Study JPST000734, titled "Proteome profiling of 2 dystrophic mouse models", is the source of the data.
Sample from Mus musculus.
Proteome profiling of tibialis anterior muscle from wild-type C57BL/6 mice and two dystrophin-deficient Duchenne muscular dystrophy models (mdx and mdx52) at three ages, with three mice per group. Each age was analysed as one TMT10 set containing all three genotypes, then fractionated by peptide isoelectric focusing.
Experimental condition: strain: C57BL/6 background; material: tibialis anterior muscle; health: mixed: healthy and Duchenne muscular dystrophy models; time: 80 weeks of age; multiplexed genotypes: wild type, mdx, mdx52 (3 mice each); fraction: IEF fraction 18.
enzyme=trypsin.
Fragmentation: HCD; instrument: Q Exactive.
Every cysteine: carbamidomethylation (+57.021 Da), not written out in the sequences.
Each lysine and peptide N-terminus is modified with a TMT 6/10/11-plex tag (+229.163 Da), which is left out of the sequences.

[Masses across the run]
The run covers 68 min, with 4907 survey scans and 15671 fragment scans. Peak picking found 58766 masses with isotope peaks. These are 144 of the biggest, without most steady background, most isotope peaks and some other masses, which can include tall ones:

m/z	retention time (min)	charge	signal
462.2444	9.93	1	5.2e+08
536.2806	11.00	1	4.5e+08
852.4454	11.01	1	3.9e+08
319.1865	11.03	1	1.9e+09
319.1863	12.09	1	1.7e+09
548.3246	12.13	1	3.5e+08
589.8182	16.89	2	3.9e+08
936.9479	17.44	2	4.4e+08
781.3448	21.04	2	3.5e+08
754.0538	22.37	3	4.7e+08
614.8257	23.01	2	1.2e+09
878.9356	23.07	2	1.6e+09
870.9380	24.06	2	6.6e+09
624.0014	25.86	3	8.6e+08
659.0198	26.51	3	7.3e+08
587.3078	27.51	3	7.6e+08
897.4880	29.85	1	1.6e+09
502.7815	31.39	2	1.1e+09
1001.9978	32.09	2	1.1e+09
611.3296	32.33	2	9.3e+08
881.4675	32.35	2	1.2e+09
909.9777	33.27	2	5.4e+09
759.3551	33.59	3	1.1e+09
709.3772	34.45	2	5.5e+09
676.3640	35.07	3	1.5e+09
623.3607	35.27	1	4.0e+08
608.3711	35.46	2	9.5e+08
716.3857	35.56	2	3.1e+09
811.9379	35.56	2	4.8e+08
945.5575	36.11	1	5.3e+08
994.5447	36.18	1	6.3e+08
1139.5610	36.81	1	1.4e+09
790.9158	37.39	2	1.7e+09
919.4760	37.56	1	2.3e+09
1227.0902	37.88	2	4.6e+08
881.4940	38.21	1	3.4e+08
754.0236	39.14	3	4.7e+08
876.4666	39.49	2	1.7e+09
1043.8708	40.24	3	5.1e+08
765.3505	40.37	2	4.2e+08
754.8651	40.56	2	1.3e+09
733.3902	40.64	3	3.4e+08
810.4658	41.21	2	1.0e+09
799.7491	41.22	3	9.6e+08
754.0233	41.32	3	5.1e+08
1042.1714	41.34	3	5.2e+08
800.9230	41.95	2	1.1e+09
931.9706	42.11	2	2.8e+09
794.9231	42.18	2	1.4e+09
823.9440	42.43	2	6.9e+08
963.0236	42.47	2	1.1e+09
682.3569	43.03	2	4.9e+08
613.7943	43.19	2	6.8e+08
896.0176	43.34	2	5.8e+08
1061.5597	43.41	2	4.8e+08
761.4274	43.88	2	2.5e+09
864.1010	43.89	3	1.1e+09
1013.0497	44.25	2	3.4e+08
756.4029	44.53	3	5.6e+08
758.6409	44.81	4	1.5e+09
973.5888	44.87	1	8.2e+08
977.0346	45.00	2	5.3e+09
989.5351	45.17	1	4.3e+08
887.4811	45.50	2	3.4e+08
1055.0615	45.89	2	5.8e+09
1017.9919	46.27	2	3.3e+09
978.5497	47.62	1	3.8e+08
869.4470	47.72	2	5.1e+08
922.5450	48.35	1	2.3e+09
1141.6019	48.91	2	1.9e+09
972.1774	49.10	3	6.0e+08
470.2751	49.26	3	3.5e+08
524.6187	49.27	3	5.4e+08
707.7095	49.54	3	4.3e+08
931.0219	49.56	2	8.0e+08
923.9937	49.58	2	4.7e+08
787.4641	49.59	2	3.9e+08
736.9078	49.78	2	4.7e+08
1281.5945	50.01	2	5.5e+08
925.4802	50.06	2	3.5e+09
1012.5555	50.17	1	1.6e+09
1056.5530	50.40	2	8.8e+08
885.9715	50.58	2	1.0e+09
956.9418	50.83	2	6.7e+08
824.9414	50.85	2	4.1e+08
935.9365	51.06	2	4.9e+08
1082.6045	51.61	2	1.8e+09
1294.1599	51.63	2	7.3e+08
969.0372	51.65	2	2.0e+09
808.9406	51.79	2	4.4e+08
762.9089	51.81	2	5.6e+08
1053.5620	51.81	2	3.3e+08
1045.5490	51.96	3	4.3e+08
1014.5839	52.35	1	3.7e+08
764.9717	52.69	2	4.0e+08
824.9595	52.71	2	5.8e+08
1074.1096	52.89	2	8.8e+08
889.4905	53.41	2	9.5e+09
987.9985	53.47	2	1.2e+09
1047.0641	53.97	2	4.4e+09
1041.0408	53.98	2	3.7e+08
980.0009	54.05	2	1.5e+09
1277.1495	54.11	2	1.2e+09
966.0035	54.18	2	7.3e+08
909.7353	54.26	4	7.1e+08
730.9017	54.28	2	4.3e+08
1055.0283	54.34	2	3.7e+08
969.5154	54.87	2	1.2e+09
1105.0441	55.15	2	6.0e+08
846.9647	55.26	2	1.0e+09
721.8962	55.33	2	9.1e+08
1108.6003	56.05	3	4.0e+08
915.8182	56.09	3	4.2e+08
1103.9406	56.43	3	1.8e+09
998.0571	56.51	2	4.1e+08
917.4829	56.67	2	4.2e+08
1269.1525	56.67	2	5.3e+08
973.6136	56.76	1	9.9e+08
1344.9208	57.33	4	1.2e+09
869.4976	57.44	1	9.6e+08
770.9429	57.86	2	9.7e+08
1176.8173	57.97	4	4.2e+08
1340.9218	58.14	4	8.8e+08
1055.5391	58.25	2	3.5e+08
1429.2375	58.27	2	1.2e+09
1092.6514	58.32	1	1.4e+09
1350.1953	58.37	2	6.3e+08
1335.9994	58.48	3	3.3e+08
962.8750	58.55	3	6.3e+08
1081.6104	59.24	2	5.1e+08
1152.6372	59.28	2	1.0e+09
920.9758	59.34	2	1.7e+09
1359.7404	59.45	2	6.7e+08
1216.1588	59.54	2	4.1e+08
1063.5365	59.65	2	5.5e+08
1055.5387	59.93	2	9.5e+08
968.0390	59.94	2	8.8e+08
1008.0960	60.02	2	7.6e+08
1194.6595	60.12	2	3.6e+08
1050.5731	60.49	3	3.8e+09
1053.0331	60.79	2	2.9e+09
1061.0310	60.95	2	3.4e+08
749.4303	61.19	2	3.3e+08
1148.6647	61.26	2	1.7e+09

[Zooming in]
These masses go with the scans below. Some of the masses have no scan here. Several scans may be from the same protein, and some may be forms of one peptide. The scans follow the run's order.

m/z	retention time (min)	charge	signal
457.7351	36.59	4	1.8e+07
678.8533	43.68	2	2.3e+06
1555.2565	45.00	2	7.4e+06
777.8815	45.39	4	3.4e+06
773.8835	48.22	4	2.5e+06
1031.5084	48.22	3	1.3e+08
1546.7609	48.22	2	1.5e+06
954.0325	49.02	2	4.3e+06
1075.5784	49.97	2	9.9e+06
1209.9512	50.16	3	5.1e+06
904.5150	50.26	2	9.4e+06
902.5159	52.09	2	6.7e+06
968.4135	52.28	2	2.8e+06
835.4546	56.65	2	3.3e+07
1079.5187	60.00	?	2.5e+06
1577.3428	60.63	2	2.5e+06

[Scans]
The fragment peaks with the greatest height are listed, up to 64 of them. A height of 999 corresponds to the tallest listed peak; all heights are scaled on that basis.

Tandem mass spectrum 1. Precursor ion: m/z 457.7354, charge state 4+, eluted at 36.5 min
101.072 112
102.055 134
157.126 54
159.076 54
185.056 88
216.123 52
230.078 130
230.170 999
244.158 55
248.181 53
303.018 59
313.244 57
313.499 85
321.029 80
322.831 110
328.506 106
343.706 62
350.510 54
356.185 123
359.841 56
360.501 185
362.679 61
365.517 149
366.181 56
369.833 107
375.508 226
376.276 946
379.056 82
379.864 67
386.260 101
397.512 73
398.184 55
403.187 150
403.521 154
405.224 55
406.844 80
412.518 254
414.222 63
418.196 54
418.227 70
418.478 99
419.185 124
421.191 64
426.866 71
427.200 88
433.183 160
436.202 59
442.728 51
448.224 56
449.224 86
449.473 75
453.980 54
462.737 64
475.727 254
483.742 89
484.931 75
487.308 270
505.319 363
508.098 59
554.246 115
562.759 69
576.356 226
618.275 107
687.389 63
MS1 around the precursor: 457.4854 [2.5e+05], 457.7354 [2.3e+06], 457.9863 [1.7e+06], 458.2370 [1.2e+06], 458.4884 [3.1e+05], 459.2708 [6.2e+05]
Best candidate: not identified

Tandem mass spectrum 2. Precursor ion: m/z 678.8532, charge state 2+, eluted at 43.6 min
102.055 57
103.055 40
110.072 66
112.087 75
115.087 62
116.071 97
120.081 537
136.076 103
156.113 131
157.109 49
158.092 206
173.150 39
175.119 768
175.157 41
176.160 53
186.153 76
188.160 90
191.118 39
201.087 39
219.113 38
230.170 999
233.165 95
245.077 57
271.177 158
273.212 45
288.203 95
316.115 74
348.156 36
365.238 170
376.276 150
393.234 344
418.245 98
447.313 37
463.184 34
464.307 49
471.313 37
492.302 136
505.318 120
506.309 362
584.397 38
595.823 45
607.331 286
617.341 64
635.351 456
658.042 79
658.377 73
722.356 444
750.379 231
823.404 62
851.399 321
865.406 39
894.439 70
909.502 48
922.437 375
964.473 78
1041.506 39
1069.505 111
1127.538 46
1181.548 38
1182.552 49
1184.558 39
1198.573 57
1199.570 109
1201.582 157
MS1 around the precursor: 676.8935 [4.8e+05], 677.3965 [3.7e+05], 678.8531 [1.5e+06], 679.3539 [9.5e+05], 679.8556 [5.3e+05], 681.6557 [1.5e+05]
Best candidate: YVDDEAFIR - 0.99
Annotation:
m/z 102.055: immonium E
m/z 112.087: immonium R-NH3
m/z 120.081: immonium F
m/z 136.076: immonium Y
m/z 157.109: y1-H2O+
m/z 158.092: y1-NH3+
m/z 175.119: y1+
m/z 191.118: int. AF-CO
m/z 201.087: int. EA
m/z 219.113: int. AF
m/z 230.170: intact tag
m/z 245.077: int. DE
m/z 271.177: y2-NH3+
m/z 288.203: y2+
m/z 316.115: int. DEA
m/z 348.156: int. EAF
m/z 365.238: a1+
m/z 393.234: b1+
m/z 418.245: y3-NH3+
m/z 463.184: int. DEAF
m/z 464.307: a2+
m/z 492.302: b2+
m/z 506.309: y4+
m/z 607.331: b3+
m/z 617.341: y5-H2O+
m/z 635.351: y5+
m/z 722.356: b4+
m/z 750.379: y6+
m/z 823.404: a5+
m/z 851.399: b5+
m/z 865.406: y7+
m/z 894.439: a6+
m/z 922.437: b6+
m/z 964.473: y8+
m/z 1041.506: a7+
m/z 1069.505: b7+

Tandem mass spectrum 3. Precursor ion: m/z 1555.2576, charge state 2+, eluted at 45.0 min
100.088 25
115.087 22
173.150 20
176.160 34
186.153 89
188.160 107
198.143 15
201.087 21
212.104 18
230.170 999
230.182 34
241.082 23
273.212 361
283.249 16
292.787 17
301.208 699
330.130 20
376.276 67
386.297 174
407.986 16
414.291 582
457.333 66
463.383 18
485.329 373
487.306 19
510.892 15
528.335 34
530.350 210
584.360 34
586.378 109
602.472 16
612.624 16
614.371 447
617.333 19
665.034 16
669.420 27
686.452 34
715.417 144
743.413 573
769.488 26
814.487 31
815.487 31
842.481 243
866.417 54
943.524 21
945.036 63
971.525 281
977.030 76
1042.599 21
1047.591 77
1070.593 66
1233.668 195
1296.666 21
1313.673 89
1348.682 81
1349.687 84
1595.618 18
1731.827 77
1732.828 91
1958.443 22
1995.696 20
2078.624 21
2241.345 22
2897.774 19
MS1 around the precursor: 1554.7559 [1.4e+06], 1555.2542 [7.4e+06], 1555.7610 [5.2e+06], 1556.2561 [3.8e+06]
Best candidate: ALAEEVEVQDGPNDDGEM[Oxidation]FMRPGK with an M+1 precursor - 0.50; or ALAEEVEVQDGPNDDGEMFM[Oxidation]RPGK with an M+1 precursor - 0.45
Positional isomers that this scan does not fully resolve.
Annotation for the leading candidate:
m/z 201.087: int. AE
m/z 212.104: int. PN
m/z 230.170: intact tag
m/z 273.212: a1+
m/z 301.208: b1+
m/z 330.130: int. AEE
m/z 376.276: y1+
m/z 386.297: a2+
m/z 414.291: b2+
m/z 457.333: a3+
m/z 485.329: b3+
m/z 530.350: y3+
m/z 586.378: a4+
m/z 614.371: b4+
m/z 669.420: y4-NH3+
m/z 686.452: y4+
m/z 715.417: a5+
m/z 743.413: b5+
m/z 814.487: a6+
m/z 815.487: a6+ 13C
m/z 842.481: b6+
m/z 943.524: a7+
m/z 971.525: b7+
m/z 1042.599: a8+
m/z 1047.591: y7-CH4SO+
m/z 1070.593: b8+
m/z 1233.668: y9-CH4SO+
m/z 1313.673: b10+
m/z 1348.682: y10-CH4SO+
m/z 1349.687: y10-CH4SO+ 13C
m/z 1731.827: y14-CH4SO+
m/z 1732.828: y14-CH4SO+ 13C

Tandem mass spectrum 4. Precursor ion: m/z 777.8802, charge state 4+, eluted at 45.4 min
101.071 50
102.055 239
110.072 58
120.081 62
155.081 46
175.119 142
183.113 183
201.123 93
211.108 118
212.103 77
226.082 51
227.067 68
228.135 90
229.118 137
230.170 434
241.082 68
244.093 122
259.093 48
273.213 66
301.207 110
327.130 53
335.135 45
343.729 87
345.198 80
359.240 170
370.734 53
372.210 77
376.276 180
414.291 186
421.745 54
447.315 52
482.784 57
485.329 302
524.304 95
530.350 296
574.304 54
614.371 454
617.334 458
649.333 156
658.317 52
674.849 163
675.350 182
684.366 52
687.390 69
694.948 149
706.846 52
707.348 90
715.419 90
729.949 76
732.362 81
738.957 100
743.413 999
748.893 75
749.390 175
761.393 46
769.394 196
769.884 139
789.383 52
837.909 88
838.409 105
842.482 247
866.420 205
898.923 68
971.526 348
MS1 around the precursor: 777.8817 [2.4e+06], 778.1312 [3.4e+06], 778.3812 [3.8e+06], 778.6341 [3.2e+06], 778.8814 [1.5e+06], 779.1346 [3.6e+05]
Best candidate: ALAEEVEVQDGPNDDGEM[Oxidation]FMRPGK - 0.80; or ALAEEVEVQDGPNDDGEMFM[Oxidation]RPGK - 0.15
Positional isomers that this scan does not fully resolve.
Annotation for the leading candidate:
m/z 101.071: immonium Q
m/z 102.055: immonium E
m/z 120.081: immonium F
m/z 155.081: int. GP
m/z 201.123: int. EV-CO
m/z 211.108: int. EV-H2O
m/z 212.103: int. PN
m/z 228.135: int. VQ
m/z 229.118: int. EV
m/z 230.170: intact tag
m/z 241.082: int. EE-H2O
m/z 244.093: int. QD
m/z 259.093: int. EE
m/z 273.213: a1+
m/z 301.207: b1+
m/z 327.130: int. PND
m/z 343.729: y4++
m/z 376.276: y1+
m/z 414.291: b2+
m/z 482.784: y6++
m/z 485.329: b3+
m/z 530.350: y3+
m/z 614.371: b4+
m/z 617.334: y9-CH4SO++
m/z 649.333: y9++
m/z 674.849: y10-CH4SO++
m/z 675.350: y10-CH4SO++ 13C
m/z 706.846: y10++
m/z 715.419: a5+
m/z 743.413: b5+
m/z 842.482: b6+
m/z 971.526: b7+

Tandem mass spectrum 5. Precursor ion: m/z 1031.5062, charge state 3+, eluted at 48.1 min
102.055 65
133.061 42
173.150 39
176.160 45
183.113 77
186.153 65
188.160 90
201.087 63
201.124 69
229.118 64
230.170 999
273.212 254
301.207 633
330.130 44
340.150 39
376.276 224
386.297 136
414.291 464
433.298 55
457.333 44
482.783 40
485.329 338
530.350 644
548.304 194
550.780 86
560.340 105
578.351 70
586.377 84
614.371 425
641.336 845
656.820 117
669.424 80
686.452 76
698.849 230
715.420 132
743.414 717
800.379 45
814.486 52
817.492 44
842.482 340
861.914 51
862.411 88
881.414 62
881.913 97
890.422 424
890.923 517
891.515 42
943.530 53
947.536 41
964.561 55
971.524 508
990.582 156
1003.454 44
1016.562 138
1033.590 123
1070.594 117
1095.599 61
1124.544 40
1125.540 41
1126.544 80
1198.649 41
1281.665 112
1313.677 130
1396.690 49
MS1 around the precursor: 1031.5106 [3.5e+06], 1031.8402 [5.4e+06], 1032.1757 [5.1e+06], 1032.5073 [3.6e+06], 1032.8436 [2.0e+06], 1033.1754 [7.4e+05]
Best candidate: ALAEEVEVQDGPNDDGEMFMRPGK - 0.99
Annotation:
m/z 102.055: immonium E
m/z 201.087: int. AE
m/z 201.124: int. EV-CO
m/z 229.118: int. EV
m/z 230.170: intact tag
m/z 273.212: a1+
m/z 301.207: b1+
m/z 330.130: int. AEE
m/z 376.276: y1+
m/z 386.297: a2+
m/z 414.291: b2+
m/z 433.298: y2+
m/z 457.333: a3+
m/z 482.783: y6++
m/z 485.329: b3+
m/z 530.350: y3+
m/z 548.304: y7++
m/z 586.377: a4+
m/z 614.371: b4+
m/z 641.336: y9++
m/z 669.424: y4-NH3+
m/z 686.452: y4+
m/z 698.849: y10++
m/z 715.420: a5+
m/z 743.414: b5+
m/z 814.486: a6+
m/z 817.492: y5+
m/z 842.482: b6+
m/z 861.914: y13++
m/z 862.411: y13++ 13C
m/z 881.414: y14-H2O++
m/z 881.913: y14-NH3++
m/z 890.422: y14++
m/z 890.923: y14++ 13C
m/z 943.530: a7+
m/z 947.536: y6-NH3+
m/z 964.561: y6+
m/z 971.524: b7+
m/z 1003.454: y16-NH3++
m/z 1070.594: b8+
m/z 1095.599: y7+
m/z 1198.649: b9+
m/z 1281.665: y9+
m/z 1313.677: b10+
m/z 1396.690: y10+

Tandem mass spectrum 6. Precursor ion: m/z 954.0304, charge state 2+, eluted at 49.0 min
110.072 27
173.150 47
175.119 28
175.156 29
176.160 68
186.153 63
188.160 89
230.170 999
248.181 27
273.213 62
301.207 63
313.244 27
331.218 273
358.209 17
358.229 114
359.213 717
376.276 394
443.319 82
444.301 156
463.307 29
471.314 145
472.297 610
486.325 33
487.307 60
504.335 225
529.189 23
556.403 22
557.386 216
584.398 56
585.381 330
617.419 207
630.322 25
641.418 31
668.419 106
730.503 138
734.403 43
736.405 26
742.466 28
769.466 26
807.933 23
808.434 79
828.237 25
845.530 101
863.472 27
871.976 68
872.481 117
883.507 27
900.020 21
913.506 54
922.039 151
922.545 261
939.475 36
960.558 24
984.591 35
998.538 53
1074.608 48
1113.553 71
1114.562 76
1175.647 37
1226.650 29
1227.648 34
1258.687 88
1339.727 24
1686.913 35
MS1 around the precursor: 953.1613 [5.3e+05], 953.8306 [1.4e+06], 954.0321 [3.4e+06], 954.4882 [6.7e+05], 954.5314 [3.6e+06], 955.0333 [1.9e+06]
Best candidate: ELIM[Oxidation]TNDDILQK - 0.99
Annotation:
m/z 230.170: intact tag
m/z 331.218: a1+
m/z 359.213: b1+
m/z 376.276: y1+
m/z 444.301: a2+
m/z 472.297: b2+
m/z 486.325: y2-H2O+
m/z 487.307: y2-NH3+
m/z 504.335: y2+
m/z 557.386: a3+
m/z 585.381: b3+
m/z 617.419: y3+
m/z 668.419: b4-CH4SO+
m/z 730.503: y4+
m/z 769.466: b5-CH4SO+
m/z 845.530: y5+
m/z 883.507: b6-CH4SO+
m/z 922.039: parent-CH4SO++
m/z 922.545: parent-CH4SO++ 13C
m/z 960.558: y6+
m/z 998.538: b7-CH4SO+
m/z 1074.608: y7+
m/z 1175.647: y8+
m/z 1226.650: b9-CH4SO+
m/z 1227.648: b9-CH4SO+ 13C
m/z 1258.687: y9-CH4SO+
m/z 1339.727: b10-CH4SO+

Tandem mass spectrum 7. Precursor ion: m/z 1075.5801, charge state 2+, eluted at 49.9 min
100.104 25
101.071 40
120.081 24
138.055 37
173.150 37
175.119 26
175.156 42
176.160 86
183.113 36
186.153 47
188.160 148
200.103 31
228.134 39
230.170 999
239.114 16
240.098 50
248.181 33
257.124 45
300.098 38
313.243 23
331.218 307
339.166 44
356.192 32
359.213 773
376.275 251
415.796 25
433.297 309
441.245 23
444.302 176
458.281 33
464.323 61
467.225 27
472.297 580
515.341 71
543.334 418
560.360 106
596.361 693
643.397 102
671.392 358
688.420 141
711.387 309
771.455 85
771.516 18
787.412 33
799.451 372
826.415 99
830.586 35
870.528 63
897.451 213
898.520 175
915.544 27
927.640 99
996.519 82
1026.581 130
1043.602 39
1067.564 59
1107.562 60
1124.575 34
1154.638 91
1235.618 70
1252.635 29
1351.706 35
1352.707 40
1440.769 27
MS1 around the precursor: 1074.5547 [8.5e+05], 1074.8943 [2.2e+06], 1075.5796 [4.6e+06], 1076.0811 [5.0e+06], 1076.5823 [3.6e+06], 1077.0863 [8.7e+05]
Best candidate: ELAQQVQQVADDYGK - 0.99
Annotation:
m/z 101.071: immonium Q
m/z 200.103: int. AQ
m/z 228.134: int. QV
m/z 230.170: intact tag
m/z 257.124: int. QQ
m/z 331.218: a1+
m/z 356.192: int. QQV
m/z 359.213: b1+
m/z 376.275: y1+
m/z 433.297: y2+
m/z 441.245: int. LAQQ
m/z 444.302: a2+
m/z 472.297: b2+
m/z 515.341: a3+
m/z 543.334: b3+
m/z 596.361: y3+
m/z 643.397: a4+
m/z 671.392: b4+
m/z 711.387: y4+
m/z 771.455: a5+
m/z 799.451: b5+
m/z 826.415: y5+
m/z 870.528: a6+
m/z 897.451: y6+
m/z 898.520: b6+
m/z 996.519: y7+
m/z 1026.581: b7+
m/z 1124.575: y8+
m/z 1154.638: b8+
m/z 1235.618: y9-NH3+
m/z 1252.635: y9+
m/z 1351.706: y10+
m/z 1352.707: y10+ 13C

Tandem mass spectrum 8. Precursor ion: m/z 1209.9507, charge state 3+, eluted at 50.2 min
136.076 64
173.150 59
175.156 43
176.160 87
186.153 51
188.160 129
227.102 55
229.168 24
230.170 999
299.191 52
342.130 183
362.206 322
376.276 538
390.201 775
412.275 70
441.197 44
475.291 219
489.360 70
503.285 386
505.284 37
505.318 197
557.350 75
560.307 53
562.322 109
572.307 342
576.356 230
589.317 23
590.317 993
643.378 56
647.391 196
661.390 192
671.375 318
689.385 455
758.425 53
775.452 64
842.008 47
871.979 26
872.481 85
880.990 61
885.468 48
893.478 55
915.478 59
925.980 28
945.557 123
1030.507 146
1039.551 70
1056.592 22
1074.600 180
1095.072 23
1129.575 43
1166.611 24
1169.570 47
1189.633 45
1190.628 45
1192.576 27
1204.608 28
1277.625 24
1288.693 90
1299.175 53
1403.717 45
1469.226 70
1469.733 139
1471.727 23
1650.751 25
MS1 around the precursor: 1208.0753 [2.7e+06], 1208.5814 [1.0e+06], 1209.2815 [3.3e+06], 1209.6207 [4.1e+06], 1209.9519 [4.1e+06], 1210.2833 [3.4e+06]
Best candidate: CISVPEDVYEQGCVKDVDEGLQAAEK with an M+2 precursor - 0.98
Annotation:
m/z 136.076: immonium Y
m/z 227.102: int. PE
m/z 230.170: intact tag
m/z 342.130: int. PED
m/z 362.206: a1+
m/z 376.276: y1+
m/z 390.201: b1+
m/z 441.197: int. VPED
m/z 475.291: a2+
m/z 503.285: b2+
m/z 505.318: y2+
m/z 562.322: a3+
m/z 572.307: b3-H2O+
m/z 576.356: y3+
m/z 590.317: b3+
m/z 647.391: y4+
m/z 661.390: a4+
m/z 671.375: b4-H2O+
m/z 689.385: b4+
m/z 758.425: y5-NH3+
m/z 775.452: y5+
m/z 872.481: y12-NH3++
m/z 880.990: y12++
m/z 915.478: b6+
m/z 945.557: y7+
m/z 1030.507: b7+
m/z 1056.592: y8-H2O+
m/z 1074.600: y8+
m/z 1129.575: b8+
m/z 1169.570: b16++
m/z 1189.633: y9+
m/z 1190.628: y9+ 13C
m/z 1288.693: y10+
m/z 1403.717: y11+
m/z 1469.226: y22++
m/z 1469.733: y22++ 13C

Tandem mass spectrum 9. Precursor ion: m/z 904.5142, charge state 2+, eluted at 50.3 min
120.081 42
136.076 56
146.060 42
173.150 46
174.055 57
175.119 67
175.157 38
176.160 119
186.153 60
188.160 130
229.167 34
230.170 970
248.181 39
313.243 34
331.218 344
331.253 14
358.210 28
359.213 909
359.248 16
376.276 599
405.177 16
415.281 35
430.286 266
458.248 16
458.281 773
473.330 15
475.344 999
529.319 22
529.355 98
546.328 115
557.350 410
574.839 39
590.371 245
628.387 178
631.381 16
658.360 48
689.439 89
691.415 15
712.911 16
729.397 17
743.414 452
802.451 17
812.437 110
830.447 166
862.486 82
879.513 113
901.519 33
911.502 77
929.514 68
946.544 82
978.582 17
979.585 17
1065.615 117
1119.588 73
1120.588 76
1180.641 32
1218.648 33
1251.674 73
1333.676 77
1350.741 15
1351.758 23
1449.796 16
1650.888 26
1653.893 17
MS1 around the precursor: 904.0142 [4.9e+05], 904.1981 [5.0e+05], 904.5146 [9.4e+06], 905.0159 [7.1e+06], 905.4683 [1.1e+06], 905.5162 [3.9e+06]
Best candidate: EVVADSVW[Trp->Kynurenin]VDVK - 0.90
Annotation:
m/z 230.170: intact tag
m/z 331.218: a1+
m/z 359.213: b1+
m/z 359.248: y1-NH3+
m/z 376.276: y1+
m/z 405.177: int. W[Trp->Kynurenin]VD
m/z 430.286: a2+
m/z 458.281: b2+
m/z 475.344: y2+
m/z 529.355: a3+
m/z 557.350: b3+
m/z 590.371: y3+
m/z 628.387: b4+
m/z 689.439: y4+
m/z 743.414: b5+
m/z 802.451: a6+
m/z 812.437: b6-H2O+
m/z 830.447: b6+
m/z 862.486: y5-NH3+
m/z 879.513: y5+
m/z 901.519: a7+
m/z 911.502: b7-H2O+
m/z 929.514: b7+
m/z 978.582: y6+
m/z 979.585: y6+ 13C
m/z 1065.615: y7+
m/z 1119.588: b8+
m/z 1120.588: b8+ 13C
m/z 1180.641: y8+
m/z 1218.648: b9+
m/z 1251.674: y9+
m/z 1333.676: b10+
m/z 1350.741: y10+

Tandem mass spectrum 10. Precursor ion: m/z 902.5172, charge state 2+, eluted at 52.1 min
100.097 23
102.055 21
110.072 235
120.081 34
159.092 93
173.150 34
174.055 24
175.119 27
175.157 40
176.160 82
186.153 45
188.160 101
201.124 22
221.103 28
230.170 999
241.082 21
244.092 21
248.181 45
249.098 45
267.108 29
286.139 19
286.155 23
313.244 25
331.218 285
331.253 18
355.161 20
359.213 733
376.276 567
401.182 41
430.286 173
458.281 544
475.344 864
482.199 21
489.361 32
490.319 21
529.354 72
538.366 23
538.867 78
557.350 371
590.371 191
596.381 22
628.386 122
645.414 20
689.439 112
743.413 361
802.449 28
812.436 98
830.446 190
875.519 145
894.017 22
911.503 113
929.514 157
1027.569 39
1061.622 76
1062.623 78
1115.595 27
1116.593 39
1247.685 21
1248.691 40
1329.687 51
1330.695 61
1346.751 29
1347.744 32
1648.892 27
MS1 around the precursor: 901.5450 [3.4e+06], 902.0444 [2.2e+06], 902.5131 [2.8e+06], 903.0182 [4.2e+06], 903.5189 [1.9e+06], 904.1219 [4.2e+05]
Compared with scan 9, the neutral mass is about 3.99 Da lighter. Shared peaks include that scan's b4+, b5+, b6+, b7+, y1+, y2+, y3+ and y4+. Shifted by that mass: scan 9's b8+ to 1115.595, b10+ to 1329.687, y5+ to 875.519, y7+ to 1061.622, y9+ to 1247.685.
Best candidate: EVVADSVWVDVK - 0.99
Annotation:
m/z 102.055: immonium E
m/z 159.092: immonium W
m/z 230.170: intact tag
m/z 286.139: int. VAD
m/z 286.155: int. VW
m/z 331.218: a1+
m/z 359.213: b1+
m/z 376.276: y1+
m/z 401.182: int. WVD
m/z 430.286: a2+
m/z 458.281: b2+
m/z 475.344: y2+
m/z 529.354: a3+
m/z 557.350: b3+
m/z 590.371: y3+
m/z 628.386: b4+
m/z 689.439: y4+
m/z 743.413: b5+
m/z 802.449: a6+
m/z 812.436: b6-H2O+
m/z 830.446: b6+
m/z 875.519: y5+
m/z 911.503: b7-H2O+
m/z 929.514: b7+
m/z 1061.622: y7+
m/z 1062.623: y7+ 13C
m/z 1115.595: b8+
m/z 1247.685: y9+
m/z 1329.687: b10+
m/z 1330.695: b10+ 13C
m/z 1346.751: y10+
m/z 1347.744: y10+ 13C

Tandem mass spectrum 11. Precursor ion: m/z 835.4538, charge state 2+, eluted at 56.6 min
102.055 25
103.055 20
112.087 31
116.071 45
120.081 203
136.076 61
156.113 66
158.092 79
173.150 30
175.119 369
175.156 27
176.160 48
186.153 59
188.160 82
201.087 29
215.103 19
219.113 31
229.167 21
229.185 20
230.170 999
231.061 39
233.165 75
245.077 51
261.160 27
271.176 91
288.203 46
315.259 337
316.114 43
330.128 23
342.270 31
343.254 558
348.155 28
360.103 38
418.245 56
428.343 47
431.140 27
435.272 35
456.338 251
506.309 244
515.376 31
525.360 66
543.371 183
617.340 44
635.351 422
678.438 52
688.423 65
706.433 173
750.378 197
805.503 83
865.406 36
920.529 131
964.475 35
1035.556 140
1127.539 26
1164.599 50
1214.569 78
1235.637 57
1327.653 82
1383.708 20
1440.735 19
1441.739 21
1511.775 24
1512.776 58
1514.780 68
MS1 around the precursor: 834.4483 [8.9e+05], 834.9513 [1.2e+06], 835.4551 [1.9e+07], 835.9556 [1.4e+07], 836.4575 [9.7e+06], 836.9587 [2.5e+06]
Compared with scan 2, the neutral mass is about 313.20 Da heavier. Shared peaks include scan 2's y1+, y2+, y4+, y5+, y6+, y7+ and y8+. Shifted by that mass: that scan's b1+ to 706.433 (b4+ here), b2+ to 805.503 (b5+ here), b3+ to 920.529 (b6+ here), b4+ to 1035.556 (b7+ here), b5+ to 1164.599 (b8+ here).
Best candidate: LLSYVDDEAFIR - 0.99
Annotation:
m/z 102.055: immonium E
m/z 112.087: immonium R-NH3
m/z 120.081: immonium F
m/z 136.076: immonium Y
m/z 158.092: y1-NH3+
m/z 175.119: y1+
m/z 201.087: int. EA
m/z 215.103: int. VD
m/z 219.113: int. AF
m/z 230.170: intact tag
m/z 231.061: int. DD
m/z 233.165: int. FI-CO
m/z 245.077: int. DE
m/z 261.160: int. FI
m/z 271.176: y2-NH3+
m/z 288.203: y2+
m/z 315.259: a1+
m/z 316.114: int. DEA
m/z 330.128: int. VDD
m/z 343.254: b1+
m/z 348.155: int. EAF
m/z 360.103: int. DDE
m/z 418.245: y3-NH3+
m/z 428.343: a2+
m/z 431.140: int. DDEA
m/z 435.272: y3+
m/z 456.338: b2+
m/z 506.309: y4+
m/z 515.376: a3+
m/z 525.360: b3-H2O+
m/z 543.371: b3+
m/z 617.340: y5-H2O+
m/z 635.351: y5+
m/z 678.438: a4+
m/z 688.423: b4-H2O+
m/z 706.433: b4+
m/z 750.378: y6+
m/z 805.503: b5+
m/z 865.406: y7+
m/z 920.529: b6+
m/z 964.475: y8+
m/z 1035.556: b7+
m/z 1127.539: y9+
m/z 1164.599: b8+
m/z 1214.569: y10+
m/z 1235.637: b9+
m/z 1327.653: y11+

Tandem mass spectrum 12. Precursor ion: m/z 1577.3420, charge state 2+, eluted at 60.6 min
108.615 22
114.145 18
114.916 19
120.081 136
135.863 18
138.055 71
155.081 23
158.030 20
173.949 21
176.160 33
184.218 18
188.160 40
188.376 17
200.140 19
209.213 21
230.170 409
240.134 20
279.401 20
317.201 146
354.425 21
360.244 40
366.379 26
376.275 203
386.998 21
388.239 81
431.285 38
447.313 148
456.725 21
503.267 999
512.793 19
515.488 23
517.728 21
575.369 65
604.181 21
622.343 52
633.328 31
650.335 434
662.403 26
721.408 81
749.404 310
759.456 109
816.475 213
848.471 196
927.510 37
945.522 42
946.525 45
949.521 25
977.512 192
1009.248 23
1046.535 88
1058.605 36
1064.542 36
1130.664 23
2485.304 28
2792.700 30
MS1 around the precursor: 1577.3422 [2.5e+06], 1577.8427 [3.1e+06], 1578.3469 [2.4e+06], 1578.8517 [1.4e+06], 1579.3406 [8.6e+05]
Best candidate: SADFVVESIGSEVGTLGFAIEGPSQAK - 0.99
Annotation:
m/z 120.081: immonium F
m/z 155.081: int. GP
m/z 230.170: intact tag
m/z 317.201: b1+
m/z 360.244: a2+
m/z 376.275: y1+
m/z 388.239: b2+
m/z 447.313: y2+
m/z 503.267: b3+
m/z 575.369: y3+
m/z 622.343: a4+
m/z 650.335: b4+
m/z 662.403: y4+
m/z 721.408: a5+
m/z 749.404: b5+
m/z 759.456: y5+
m/z 816.475: y6+
m/z 848.471: b6+
m/z 927.510: y7-H2O+
m/z 945.522: y7+
m/z 946.525: y7+ 13C
m/z 949.521: a7+
m/z 977.512: b7+
m/z 1046.535: b8-H2O+
m/z 1058.605: y8+
m/z 1064.542: b8+

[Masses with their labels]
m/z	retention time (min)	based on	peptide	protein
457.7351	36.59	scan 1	unlabelled	-
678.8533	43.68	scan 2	YVDDEAFIR	Pygm
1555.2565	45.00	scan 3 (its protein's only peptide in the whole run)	ALAEEVEVQDGPNDDGEM[Oxidation]FMRPGK with an M+1 precursor (site uncertain)	Cyc1 (rests on one peptide)
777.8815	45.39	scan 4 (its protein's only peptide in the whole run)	ALAEEVEVQDGPNDDGEM[Oxidation]FMRPGK (site uncertain)	Cyc1 (rests on one peptide)
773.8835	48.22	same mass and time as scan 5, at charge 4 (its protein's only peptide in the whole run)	ALAEEVEVQDGPNDDGEMFMRPGK	Cyc1 (rests on one peptide)
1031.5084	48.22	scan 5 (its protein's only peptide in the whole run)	ALAEEVEVQDGPNDDGEMFMRPGK	Cyc1 (rests on one peptide)
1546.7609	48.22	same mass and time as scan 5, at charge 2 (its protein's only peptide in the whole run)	ALAEEVEVQDGPNDDGEMFMRPGK	Cyc1 (rests on one peptide)
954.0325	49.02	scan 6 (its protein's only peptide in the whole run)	ELIM[Oxidation]TNDDILQK	Armc8 (rests on one peptide)
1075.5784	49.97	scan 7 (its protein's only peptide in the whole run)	ELAQQVQQVADDYGK	Ddx17 (rests on one peptide)
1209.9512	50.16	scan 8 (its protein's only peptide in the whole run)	CISVPEDVYEQGCVKDVDEGLQAAEK with an M+2 precursor	Acacb (rests on one peptide)
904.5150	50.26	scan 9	EVVADSVW[Trp->Kynurenin]VDVK	C3
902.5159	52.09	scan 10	EVVADSVWVDVK	C3
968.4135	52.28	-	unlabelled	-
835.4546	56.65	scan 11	LLSYVDDEAFIR	Pygm
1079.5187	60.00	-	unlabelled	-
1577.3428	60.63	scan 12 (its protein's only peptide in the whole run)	SADFVVESIGSEVGTLGFAIEGPSQAK	Flnb (rests on one peptide)

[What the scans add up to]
- Scans 2 and 11: 2 peptides of Glycogen phosphorylase, muscle form (Pygm, Q9WUB3). These scans cover residues 522-533 of its 842 residues.